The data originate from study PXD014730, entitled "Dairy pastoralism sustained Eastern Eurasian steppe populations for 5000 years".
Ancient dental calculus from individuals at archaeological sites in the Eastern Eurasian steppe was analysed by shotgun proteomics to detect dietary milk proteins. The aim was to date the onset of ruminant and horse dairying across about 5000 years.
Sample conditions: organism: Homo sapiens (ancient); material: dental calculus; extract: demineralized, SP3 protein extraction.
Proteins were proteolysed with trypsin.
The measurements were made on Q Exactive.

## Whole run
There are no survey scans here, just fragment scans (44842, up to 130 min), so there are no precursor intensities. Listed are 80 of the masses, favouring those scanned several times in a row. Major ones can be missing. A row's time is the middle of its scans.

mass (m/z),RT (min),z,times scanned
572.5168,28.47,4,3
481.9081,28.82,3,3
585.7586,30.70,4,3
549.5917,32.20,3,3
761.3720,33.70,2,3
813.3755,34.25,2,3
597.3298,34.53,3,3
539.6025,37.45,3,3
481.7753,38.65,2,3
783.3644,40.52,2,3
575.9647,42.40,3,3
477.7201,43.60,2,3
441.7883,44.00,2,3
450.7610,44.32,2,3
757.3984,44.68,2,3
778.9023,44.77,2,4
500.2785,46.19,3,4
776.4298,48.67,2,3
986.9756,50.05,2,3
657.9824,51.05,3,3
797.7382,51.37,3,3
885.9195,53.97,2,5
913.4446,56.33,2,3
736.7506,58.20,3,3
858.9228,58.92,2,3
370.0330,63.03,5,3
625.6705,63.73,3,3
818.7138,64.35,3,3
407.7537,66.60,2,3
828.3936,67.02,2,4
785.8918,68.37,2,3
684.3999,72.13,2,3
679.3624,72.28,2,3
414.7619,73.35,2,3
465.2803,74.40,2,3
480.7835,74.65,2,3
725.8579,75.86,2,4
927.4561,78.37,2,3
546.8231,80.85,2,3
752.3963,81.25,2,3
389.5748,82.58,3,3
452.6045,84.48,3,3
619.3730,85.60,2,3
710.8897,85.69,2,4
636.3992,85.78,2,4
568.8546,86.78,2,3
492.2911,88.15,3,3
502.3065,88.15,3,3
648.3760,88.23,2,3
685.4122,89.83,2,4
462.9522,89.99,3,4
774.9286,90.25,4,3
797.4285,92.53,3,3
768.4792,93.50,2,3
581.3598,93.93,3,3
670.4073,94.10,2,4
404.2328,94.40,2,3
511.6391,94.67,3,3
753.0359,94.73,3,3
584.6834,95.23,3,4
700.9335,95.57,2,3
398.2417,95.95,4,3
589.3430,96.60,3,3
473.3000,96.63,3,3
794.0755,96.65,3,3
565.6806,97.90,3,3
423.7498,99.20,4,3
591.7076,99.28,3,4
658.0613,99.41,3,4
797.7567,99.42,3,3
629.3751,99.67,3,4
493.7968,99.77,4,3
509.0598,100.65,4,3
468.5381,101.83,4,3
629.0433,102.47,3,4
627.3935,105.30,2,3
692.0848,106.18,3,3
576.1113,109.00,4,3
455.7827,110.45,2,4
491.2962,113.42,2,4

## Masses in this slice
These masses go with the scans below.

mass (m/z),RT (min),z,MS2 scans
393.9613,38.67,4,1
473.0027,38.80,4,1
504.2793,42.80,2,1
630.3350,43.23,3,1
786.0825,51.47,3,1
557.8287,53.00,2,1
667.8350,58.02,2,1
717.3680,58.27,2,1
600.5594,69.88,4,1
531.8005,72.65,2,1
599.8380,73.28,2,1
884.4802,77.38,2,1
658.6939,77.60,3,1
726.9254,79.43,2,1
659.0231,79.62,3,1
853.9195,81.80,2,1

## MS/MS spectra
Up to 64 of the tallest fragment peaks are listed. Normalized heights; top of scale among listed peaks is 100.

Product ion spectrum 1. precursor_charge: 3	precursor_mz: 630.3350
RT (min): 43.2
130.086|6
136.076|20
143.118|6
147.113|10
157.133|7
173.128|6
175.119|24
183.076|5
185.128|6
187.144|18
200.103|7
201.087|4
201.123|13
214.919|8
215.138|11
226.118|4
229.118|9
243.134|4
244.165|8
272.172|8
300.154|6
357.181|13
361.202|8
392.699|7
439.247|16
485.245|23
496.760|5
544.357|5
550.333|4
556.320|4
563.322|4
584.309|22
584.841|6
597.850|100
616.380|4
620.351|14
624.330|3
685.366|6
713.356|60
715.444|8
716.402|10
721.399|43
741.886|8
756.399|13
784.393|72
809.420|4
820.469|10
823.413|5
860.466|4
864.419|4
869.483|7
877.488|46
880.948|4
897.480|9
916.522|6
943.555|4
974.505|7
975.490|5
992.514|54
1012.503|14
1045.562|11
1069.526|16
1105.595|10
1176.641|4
Peptide: RAAGEVEAIDGVTGRYPK - very strong
Peak identities: y(1)+ (147.113); y(2)+ (244.165); y(5)+ (620.351); y(6)+ (721.399); y(6)++ (361.202); y(7)+ (820.469); y(8)+ (877.488); y(8)++ (439.247); y(9)+ (992.514); y(9)++ (496.760); y(10)+ (1105.595); y(11)+ (1176.641); b(5)+ (485.245); b(6)+ (584.309); b(7)+ (713.356); b(7)++ (357.181); b(8)+ (784.393); b(8)++ (392.699); b(9)+ (897.480); b(10)+ (1012.503); b(11)+ (1069.526); b(15)++ (741.886); b(16)++ (823.413); y(1)-NH3+ (130.086); y(8)-NH3+ (860.466); y(9)-H2O+ (974.505); y(9)-NH3+ (975.490); a(6)+ (556.320); a(7)+ (685.366); a(8)+ (756.399); a(9)+ (869.483); prec-H2O+++ (624.330); int AI-CO (157.133); int VT-CO (173.128); int EA-H2O (183.076); int AI (185.128); int AAG (200.103); int EA (201.087); int VT (201.123); int EV (229.118); int VEA (300.154); imm. Y (136.076)

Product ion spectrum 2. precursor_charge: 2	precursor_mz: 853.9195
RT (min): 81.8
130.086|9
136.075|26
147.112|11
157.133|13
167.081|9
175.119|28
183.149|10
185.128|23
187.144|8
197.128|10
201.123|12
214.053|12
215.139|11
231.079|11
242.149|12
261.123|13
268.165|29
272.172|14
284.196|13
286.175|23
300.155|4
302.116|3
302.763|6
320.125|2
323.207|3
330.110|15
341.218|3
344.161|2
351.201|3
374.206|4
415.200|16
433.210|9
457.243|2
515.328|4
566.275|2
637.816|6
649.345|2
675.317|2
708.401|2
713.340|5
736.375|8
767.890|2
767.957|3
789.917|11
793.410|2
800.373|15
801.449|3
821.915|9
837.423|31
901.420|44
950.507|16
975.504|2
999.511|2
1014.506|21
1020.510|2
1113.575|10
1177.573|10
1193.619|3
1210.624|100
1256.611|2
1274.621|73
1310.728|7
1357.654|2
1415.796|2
Peptide: LATM[Oxidation]PYITSFFM[Oxidation]PR - very strong
Peak identities: y(1)+ (175.119); y(2)+ (272.172); y(4)+ (566.275); y(5)+ (713.340); y(6)+ (800.373); y(7)+ (901.420); y(8)+ (1014.506); y(9)+ (1177.573); y(10)+ (1274.621); y(10)++ (637.816); b(2)+ (185.128); b(3)+ (286.175); b(4)+ (433.210); y(5)-CH4SO+ (649.345); y(6)-CH4SO+ (736.375); y(7)-CH4SO+ (837.423); y(8)-CH4SO+ (950.507); y(9)-CH4SO+ (1113.575); y(10)-CH4SO+ (1210.624); y(10)-H2O+ (1256.611); y(11)-CH4SO+ (1357.654); b(3)-H2O+ (268.165); b(4)-H2O+ (415.200); b(6)-H2O+ (675.317); a(2)+ (157.133); prec-CH4SO++ (821.915); int IT-CO (187.144); int IT-H2O (197.128); int IT (215.139); int PY (261.123); int ATM[Oxidation]-H2O (302.116); int ATM[Oxidation] (320.125); int PYI (374.206); imm. Y (136.075)

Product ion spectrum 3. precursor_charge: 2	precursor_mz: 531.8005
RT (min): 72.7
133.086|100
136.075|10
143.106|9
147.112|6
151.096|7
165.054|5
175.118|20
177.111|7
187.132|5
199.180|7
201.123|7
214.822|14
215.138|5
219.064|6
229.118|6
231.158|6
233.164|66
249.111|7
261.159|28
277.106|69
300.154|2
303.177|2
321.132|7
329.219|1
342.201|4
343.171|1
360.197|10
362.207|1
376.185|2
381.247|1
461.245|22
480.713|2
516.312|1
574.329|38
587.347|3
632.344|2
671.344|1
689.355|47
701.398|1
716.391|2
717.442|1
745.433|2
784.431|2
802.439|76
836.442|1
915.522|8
Peptide: FLLDLTGAGR - very strong
Peak identities: y(1)+ (175.118); y(3)+ (303.177); y(4)+ (360.197); y(5)+ (461.245); y(6)+ (574.329); y(7)+ (689.355); y(8)+ (802.439); y(9)+ (915.522); b(2)+ (261.159); y(4)-NH3+ (343.171); y(7)-H2O+ (671.344); y(8)-H2O+ (784.431); a(2)+ (233.164); int LD-CO (201.123); int LT (215.138); int LD (229.118); int LLD (342.201)

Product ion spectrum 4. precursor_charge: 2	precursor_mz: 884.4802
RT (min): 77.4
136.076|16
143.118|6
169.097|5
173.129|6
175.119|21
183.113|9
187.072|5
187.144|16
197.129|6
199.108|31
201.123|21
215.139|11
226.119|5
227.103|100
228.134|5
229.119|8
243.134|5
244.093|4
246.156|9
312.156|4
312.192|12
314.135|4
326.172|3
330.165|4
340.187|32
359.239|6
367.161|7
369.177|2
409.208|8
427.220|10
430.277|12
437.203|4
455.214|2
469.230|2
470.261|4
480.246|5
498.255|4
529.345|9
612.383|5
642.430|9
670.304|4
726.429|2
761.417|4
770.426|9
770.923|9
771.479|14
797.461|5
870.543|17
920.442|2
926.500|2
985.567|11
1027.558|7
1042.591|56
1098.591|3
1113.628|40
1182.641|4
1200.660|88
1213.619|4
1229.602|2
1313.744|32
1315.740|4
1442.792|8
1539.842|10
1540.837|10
Peptide: EVPEIASGDVEIVAIAR - moderate; alternatively EVPEISAGDVEIVAIAR - very weak
The order of two neighbouring residues is in doubt.
Peak identities for the leading candidate: y(1)+ (175.119); y(2)+ (246.156); y(3)+ (359.239); y(4)+ (430.277); y(5)+ (529.345); y(6)+ (642.430); y(7)+ (771.479); y(8)+ (870.543); y(9)+ (985.567); y(10)+ (1042.591); y(12)+ (1200.660); y(13)+ (1313.744); y(14)+ (1442.792); y(15)+ (1539.842); y(15)++ (770.426); b(2)+ (229.119); b(3)+ (326.172); b(4)+ (455.214); y(12)-H2O+ (1182.641); y(15)-H2O++ (761.417); b(4)-H2O+ (437.203); a(2)+ (201.123); a(4)+ (427.220); int VP (197.129); int PE-CO (199.108); int EI-CO (215.139); int PE (227.103); int EI (243.134); int PEI (340.187); int PEIAS (498.255); y(15)++ isotope (770.923); y(15)+ isotope (1540.837)

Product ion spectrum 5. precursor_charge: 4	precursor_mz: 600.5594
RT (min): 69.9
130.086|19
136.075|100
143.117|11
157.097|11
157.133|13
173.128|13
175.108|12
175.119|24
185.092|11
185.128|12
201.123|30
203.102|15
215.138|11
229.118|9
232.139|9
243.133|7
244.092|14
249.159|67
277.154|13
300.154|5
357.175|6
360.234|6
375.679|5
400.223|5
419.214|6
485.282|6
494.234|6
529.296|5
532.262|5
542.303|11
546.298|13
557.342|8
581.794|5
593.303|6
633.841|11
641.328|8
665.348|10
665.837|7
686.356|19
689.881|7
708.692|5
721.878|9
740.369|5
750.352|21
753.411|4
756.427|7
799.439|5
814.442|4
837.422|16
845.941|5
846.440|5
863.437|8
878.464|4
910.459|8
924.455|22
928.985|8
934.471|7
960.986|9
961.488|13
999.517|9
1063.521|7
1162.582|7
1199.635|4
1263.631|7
Peptide: LYTTTEDALKTVEALGM[Oxidation]GEKGR - very strong
Peak identities: y(1)+ (175.119); y(2)+ (232.139); y(3)+ (360.234); y(5)+ (546.298); y(7)+ (750.352); y(7)++ (375.679); y(8)+ (863.437); y(9)+ (934.471); y(10)+ (1063.521); y(10)++ (532.262); y(11)+ (1162.582); y(11)++ (581.794); y(12)+ (1263.631); y(16)++ (845.941); y(17)++ (910.459); y(18)++ (960.986); b(2)+ (277.154); y(7)-CH4SO+ (686.356); y(8)-CH4SO+ (799.439); y(10)-CH4SO+ (999.517); y(12)-CH4SO+ (1199.635); y(16)-NH3++ (837.422); y(17)-CH4SO++ (878.464); y(18)-CH4SO++ (928.985); a(2)+ (249.159); int AL-CO (157.133); int TV-CO (173.128); int TT-CO (175.108); int TT-H2O (185.092); int AL (185.128); int TV (201.123); int TT (203.102); int VE (229.118); int DAL (300.154); imm. Y (136.075); y(16)++ isotope (846.440); y(18)++ isotope (961.488)

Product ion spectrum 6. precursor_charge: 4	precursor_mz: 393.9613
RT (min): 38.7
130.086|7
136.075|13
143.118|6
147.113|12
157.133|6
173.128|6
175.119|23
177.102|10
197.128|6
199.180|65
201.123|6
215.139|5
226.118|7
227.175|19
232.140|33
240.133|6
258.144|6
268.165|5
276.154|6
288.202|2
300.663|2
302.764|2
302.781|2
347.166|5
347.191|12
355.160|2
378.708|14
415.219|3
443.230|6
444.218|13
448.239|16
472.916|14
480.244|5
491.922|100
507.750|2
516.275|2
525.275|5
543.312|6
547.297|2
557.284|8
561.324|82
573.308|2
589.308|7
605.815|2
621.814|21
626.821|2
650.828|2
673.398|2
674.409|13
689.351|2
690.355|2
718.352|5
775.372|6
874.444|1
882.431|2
Peptide: VGFRVEEGVRPDGR - very strong
Peak identities: y(1)+ (175.119); y(2)+ (232.140); y(3)+ (347.166); y(4)+ (444.218); y(5)++ (300.663); y(7)++ (378.708); y(8)++ (443.230); y(9)++ (507.750); y(10)++ (557.284); y(12)+++ (472.916); y(13)+++ (491.922); b(8)+ (874.444); y(11)-NH3++ (626.821)

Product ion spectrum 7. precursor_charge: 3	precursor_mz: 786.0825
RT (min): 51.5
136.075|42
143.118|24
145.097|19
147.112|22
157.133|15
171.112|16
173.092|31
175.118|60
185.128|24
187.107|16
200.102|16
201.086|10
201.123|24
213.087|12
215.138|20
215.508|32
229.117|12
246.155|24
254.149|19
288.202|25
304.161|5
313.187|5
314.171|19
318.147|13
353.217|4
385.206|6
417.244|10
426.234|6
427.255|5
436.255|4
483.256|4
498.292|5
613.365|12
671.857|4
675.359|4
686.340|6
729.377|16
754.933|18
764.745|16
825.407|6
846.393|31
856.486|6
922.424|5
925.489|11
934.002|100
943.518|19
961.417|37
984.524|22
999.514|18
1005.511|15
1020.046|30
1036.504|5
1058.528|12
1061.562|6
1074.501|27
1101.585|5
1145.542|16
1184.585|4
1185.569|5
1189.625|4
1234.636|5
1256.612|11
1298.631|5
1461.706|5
Peptide: GLM[Oxidation]ATPAKLN[Deamidated]RQN[Deamidated]QIAVDEIR - moderate; alternatively GLM[Oxidation]ATPAKLN[Deamidated]RQ[Deamidated]NQIAVDEIR - very weak; alternatively GLM[Oxidation]ATPAKLNRQ[Deamidated]N[Deamidated]QIAVDEIR - very weak
Localization is not certain.
Peak identities for the leading candidate: y(1)+ (175.118); y(2)+ (288.202); y(3)+ (417.244); y(8)+ (943.518); y(11)++ (671.857); y(16)++ (934.002); y(17)++ (984.524); y(18)++ (1020.046); y(19)+++ (729.377); b(2)+ (171.112); b(3)+ (318.147); y(16)-NH3++ (925.489); b(3)-CH4SO+ (254.149); b(5)-CH4SO+ (426.234); a(2)+ (143.118); prec-CH4SO+++ (764.745); int QIA (313.187)

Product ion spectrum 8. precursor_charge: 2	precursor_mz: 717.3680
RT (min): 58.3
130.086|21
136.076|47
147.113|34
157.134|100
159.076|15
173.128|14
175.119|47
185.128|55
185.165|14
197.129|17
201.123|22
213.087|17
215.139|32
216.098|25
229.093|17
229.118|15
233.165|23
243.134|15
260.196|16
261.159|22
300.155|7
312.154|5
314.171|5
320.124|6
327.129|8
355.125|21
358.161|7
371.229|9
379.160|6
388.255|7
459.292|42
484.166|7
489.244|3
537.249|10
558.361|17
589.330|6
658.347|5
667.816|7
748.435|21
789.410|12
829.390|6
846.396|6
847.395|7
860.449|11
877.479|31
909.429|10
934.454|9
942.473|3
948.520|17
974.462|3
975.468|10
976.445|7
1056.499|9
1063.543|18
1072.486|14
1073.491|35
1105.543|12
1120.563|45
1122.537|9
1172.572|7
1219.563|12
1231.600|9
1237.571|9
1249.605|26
Peptide: ALEGDAEW[Dioxidation]AAKIK - moderate
Peak identities: y(1)+ (147.113); y(2)+ (260.196); y(6)+ (748.435); y(7)+ (877.479); y(8)+ (948.520); y(9)+ (1063.543); y(10)+ (1120.563); y(11)+ (1249.605); b(2)+ (185.128); b(3)+ (314.171); y(1)-NH3+ (130.086); y(7)-NH3+ (860.449); y(11)-H2O+ (1231.600); a(2)+ (157.134); int LEG (300.155); int W[Dioxidation]AAK (489.244)

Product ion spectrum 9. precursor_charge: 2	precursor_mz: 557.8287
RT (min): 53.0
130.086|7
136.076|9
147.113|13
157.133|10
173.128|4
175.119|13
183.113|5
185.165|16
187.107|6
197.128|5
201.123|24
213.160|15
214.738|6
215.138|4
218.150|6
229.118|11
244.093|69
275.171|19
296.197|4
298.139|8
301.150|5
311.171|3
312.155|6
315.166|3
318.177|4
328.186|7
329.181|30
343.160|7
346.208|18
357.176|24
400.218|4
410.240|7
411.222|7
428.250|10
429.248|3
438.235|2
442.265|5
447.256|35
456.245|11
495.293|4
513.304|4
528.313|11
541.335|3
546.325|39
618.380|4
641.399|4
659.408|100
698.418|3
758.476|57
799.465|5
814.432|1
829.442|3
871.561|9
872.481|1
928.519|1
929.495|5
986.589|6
Peptide: GADLVIVTAGAK - very strong
Peak identities: y(1)+ (147.113); y(2)+ (218.150); y(3)+ (275.171); y(4)+ (346.208); y(5)+ (447.256); y(6)+ (546.325); y(7)+ (659.408); y(8)+ (758.476); y(9)+ (871.561); y(10)+ (986.589); b(3)+ (244.093); b(4)+ (357.176); b(5)+ (456.245); y(1)-NH3+ (130.086); y(2)-NH3+ (201.123); y(4)-NH3+ (329.181); y(5)-H2O+ (429.248); y(6)-H2O+ (528.313); y(7)-H2O+ (641.399); b(5)-H2O+ (438.235); a(5)+ (428.250); int LV-CO (185.165); int LV (213.160); int DL (229.118); int TAGA (301.150); int DLV (328.186)

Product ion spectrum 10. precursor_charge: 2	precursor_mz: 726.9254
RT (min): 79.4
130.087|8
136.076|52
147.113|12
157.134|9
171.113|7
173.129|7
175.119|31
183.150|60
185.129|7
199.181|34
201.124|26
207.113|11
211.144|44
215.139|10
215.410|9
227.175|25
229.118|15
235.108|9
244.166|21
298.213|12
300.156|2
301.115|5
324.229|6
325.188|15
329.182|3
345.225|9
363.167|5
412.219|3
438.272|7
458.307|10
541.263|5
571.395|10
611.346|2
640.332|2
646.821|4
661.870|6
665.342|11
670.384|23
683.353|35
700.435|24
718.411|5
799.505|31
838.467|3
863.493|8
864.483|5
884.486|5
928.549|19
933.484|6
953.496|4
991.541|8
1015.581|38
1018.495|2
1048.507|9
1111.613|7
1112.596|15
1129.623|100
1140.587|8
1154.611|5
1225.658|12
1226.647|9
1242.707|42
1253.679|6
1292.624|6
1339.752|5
Peptide: LPINSEVEILGIR - weak; alternatively LPLNSEVEILGIR - weak
Leucine and isoleucine cannot be told apart here.
Peak identities for the leading candidate: y(1)+ (175.119); y(3)+ (345.225); y(4)+ (458.307); y(5)+ (571.395); y(6)+ (700.435); y(7)+ (799.505); y(8)+ (928.549); y(9)+ (1015.581); y(10)+ (1129.623); y(11)+ (1242.707); y(12)+ (1339.752); y(12)++ (670.384); b(2)+ (211.144); b(3)+ (324.229); b(4)+ (438.272); y(10)-H2O+ (1111.613); y(10)-NH3+ (1112.596); y(12)-NH3++ (661.870); a(2)+ (183.150); prec-NH3++ (718.411); int LG (171.113); int IL-CO (199.181); int EV-CO (201.124); int IL (227.175); int EV (229.118); int PIN (325.188); int PINS (412.219); int PINSE (541.263); int PINSEV (640.332)

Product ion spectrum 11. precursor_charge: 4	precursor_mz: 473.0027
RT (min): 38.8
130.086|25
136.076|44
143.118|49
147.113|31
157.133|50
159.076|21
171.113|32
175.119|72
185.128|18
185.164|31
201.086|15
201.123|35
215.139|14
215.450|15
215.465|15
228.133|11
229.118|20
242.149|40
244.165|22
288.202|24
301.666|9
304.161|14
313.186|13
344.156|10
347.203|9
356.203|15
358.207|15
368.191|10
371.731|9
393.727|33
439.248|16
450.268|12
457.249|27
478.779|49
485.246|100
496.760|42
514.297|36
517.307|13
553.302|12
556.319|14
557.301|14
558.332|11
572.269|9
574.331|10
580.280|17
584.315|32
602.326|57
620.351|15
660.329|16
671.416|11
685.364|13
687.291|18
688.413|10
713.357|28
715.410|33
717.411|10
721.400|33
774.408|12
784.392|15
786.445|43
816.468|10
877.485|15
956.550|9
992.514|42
The same neutral mass as scan 1, in a different charge state, but 4 min earlier. Recurring here: scan 1's y(1)+, y(2)+, y(5)+, y(6)+, y(8)+, y(8)++, y(9)+ and y(9)++.
Peptide: RAAGEVEAIDGVTGRYPK - very strong
Peak identities: y(1)+ (147.113); y(2)+ (244.165); y(5)+ (620.351); y(6)+ (721.400); y(8)+ (877.485); y(8)++ (439.248); y(9)+ (992.514); y(9)++ (496.760); y(10)++ (553.302); b(4)+ (356.203); b(5)+ (485.246); b(6)+ (584.315); b(7)+ (713.357); b(8)+ (784.392); y(1)-NH3+ (130.086); a(5)+ (457.249); a(6)+ (556.319); a(7)+ (685.364); imm. Y (136.076)

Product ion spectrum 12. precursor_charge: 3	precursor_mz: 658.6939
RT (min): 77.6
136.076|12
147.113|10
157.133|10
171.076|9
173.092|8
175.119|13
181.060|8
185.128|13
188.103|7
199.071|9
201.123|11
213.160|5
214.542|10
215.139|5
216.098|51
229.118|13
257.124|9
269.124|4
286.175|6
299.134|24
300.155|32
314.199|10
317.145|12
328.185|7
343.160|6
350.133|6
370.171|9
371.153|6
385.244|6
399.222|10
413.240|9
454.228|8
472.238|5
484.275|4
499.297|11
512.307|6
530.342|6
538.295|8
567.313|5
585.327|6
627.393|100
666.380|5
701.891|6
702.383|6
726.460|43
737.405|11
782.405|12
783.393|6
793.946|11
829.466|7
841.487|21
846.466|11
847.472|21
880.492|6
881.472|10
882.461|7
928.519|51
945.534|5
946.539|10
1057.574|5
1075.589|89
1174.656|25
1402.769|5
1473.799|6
Peptide: TNTALADLVFSDVPGRVAK - very strong
Peak identities: y(1)+ (147.113); y(5)+ (530.342); y(6)+ (627.393); y(6)++ (314.199); y(7)+ (726.460); y(8)+ (841.487); y(9)+ (928.519); y(10)+ (1075.589); y(10)++ (538.295); y(11)+ (1174.656); y(13)+ (1402.769); y(13)++ (701.891); y(14)+ (1473.799); y(14)++ (737.405); y(15)++ (793.946); y(16)++ (829.466); b(2)+ (216.098); b(3)+ (317.145); y(2)-NH3+ (201.123); y(10)-H2O+ (1057.574); b(2)-NH3+ (199.071); b(3)-H2O+ (299.134); b(4)-H2O+ (370.171); b(4)-NH3+ (371.153); b(8)-H2O+ (782.405); b(8)-NH3+ (783.393); b(9)-H2O+ (881.472); b(9)-NH3+ (882.461); a(2)+ (188.103); int AL-CO (157.133); int TA (173.092); int AL (185.128); int LV (213.160); int DL (229.118); int TAL (286.175); int LAD (300.155); int DLV (328.185); int FSD (350.133); int ADLV (399.222); int LADL (413.240)

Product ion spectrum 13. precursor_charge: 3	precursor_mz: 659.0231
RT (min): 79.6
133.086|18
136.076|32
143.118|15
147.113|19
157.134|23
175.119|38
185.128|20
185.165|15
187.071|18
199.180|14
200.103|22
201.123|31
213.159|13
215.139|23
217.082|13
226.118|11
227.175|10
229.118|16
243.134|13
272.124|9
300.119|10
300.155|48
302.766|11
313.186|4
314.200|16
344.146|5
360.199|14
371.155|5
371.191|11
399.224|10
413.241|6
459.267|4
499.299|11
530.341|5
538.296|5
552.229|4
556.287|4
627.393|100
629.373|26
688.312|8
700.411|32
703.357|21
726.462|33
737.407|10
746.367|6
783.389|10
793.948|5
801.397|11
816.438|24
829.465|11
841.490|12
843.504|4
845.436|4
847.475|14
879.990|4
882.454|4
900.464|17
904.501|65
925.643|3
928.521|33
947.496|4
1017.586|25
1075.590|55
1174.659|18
Relative to scan 12, the neutral mass is about 0.99 Da heavier. The peaks in common include that scan's y(8)+, y(9)+, y(10)+, y(10)++, y(11)+, y(14)++, y(15)++ and y(16)++. Shifted by that mass: scan 12's b(2)+ to 217.082.
Peptide: TN[Deamidated]TALADLVFSDVPGRVAK - very strong
Peak identities: y(1)+ (147.113); y(5)+ (530.341); y(6)+ (627.393); y(6)++ (314.200); y(7)+ (726.462); y(8)+ (841.490); y(9)+ (928.521); y(10)+ (1075.590); y(10)++ (538.296); y(11)+ (1174.659); y(14)++ (737.407); y(15)++ (793.948); y(16)++ (829.465); y(17)++ (879.990); b(2)+ (217.082); b(7)+ (688.312); b(8)+ (801.397); b(9)+ (900.464); y(2)-NH3+ (201.123); b(3)-H2O+ (300.119); b(4)-H2O+ (371.155); b(8)-H2O+ (783.389); b(9)-H2O+ (882.454); int LAD (300.155); int ALAD (371.191); int ADLV (399.224); int LADL (413.241)

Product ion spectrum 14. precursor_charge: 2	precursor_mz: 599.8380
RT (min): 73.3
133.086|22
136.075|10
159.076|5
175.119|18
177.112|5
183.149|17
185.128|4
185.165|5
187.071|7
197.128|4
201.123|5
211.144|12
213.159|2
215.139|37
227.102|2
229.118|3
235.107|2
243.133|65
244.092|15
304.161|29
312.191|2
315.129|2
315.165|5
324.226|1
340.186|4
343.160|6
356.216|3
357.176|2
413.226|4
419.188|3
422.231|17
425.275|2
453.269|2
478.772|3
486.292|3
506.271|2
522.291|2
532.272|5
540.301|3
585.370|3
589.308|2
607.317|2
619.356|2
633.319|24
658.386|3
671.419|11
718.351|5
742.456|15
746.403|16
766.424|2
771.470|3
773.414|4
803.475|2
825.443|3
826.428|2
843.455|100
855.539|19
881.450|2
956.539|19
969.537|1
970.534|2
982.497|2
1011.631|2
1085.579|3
Peptide: LELPLTLDER - very strong
Peak identities: y(1)+ (175.119); y(2)+ (304.161); y(3)+ (419.188); y(4)+ (532.272); y(5)+ (633.319); y(6)+ (746.403); y(7)+ (843.455); y(7)++ (422.231); y(8)+ (956.539); y(8)++ (478.772); y(9)+ (1085.579); b(2)+ (243.133); b(3)+ (356.216); b(4)+ (453.269); y(7)-H2O+ (825.443); y(7)-NH3+ (826.428); y(7)-H2O++ (413.226); a(2)+ (215.139); a(4)+ (425.275); int LP-CO (183.149); int LD-CO (201.123); int LP (211.144); int LD (229.118); int PLT (312.191); int LPL (324.226); int ELP (340.186); int PLTLD (540.301)

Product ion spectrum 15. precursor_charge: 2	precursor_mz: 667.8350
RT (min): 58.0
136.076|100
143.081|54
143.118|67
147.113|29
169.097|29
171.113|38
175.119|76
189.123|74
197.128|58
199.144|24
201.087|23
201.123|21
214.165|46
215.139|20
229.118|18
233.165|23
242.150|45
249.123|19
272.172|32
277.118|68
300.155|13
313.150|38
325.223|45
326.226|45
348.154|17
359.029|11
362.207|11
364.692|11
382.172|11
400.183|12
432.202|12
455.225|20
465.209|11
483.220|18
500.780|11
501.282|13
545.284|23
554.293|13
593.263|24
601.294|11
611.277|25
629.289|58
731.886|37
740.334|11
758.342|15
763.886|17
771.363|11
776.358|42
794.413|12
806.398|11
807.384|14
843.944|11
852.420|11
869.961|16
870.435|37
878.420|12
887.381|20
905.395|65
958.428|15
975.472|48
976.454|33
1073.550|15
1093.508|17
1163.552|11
Peptide: AAVPSGASTGAFEAV - strong
Peak identities: y(2)+ (189.123); y(12)+ (1093.508); b(2)+ (143.081); b(3)+ (242.150); b(7)+ (554.293); b(11)+ (870.435); y(2)-H2O+ (171.113); y(3)-H2O+ (300.155)

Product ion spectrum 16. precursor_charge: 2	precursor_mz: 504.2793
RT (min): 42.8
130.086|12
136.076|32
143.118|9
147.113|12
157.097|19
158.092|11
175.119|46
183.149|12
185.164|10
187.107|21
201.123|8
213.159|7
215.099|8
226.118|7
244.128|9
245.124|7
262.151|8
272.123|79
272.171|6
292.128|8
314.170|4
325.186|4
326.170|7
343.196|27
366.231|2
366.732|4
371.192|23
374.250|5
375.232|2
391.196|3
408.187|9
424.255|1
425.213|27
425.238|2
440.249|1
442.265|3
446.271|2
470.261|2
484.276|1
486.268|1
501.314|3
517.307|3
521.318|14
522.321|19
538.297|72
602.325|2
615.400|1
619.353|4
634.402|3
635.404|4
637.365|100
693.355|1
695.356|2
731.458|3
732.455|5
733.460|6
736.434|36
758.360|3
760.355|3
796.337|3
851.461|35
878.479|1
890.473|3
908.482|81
Peptide: VGDVVIYSR - very strong
Peak identities: y(1)+ (175.119); y(2)+ (262.151); y(3)+ (425.213); y(4)+ (538.297); y(5)+ (637.365); y(6)+ (736.434); y(7)+ (851.461); y(8)+ (908.482); b(2)+ (157.097); b(3)+ (272.123); b(4)+ (371.192); b(5)+ (470.261); y(1)-NH3+ (158.092); y(2)-NH3+ (245.124); y(3)-NH3+ (408.187); y(5)-H2O+ (619.353); y(8)-H2O+ (890.473); a(3)+ (244.128); a(4)+ (343.196); a(5)+ (442.265); int VI-CO (185.164); int VI (213.159); int DVV (314.170); imm. Y (136.076)

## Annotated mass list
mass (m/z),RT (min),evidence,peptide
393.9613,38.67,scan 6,VGFRVEEGVRPDGR
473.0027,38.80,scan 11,RAAGEVEAIDGVTGRYPK
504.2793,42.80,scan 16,VGDVVIYSR
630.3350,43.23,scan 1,RAAGEVEAIDGVTGRYPK
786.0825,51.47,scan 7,GLM[Oxidation]ATPAKLN[Deamidated]RQN[Deamidated]QIAVDEIR (site uncertain)
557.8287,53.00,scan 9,GADLVIVTAGAK
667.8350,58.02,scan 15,AAVPSGASTGAFEAV
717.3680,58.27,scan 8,ALEGDAEW[Dioxidation]AAKIK (uncertain)
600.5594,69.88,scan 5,LYTTTEDALKTVEALGM[Oxidation]GEKGR
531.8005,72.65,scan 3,FLLDLTGAGR
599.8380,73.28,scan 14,LELPLTLDER
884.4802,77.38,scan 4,EVPEIASGDVEIVAIAR (uncertain)
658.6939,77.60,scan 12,TNTALADLVFSDVPGRVAK
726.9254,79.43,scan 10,LPINSEVEILGIR (I or L uncertain)
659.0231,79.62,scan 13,TN[Deamidated]TALADLVFSDVPGRVAK
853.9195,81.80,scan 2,LATM[Oxidation]PYITSFFM[Oxidation]PR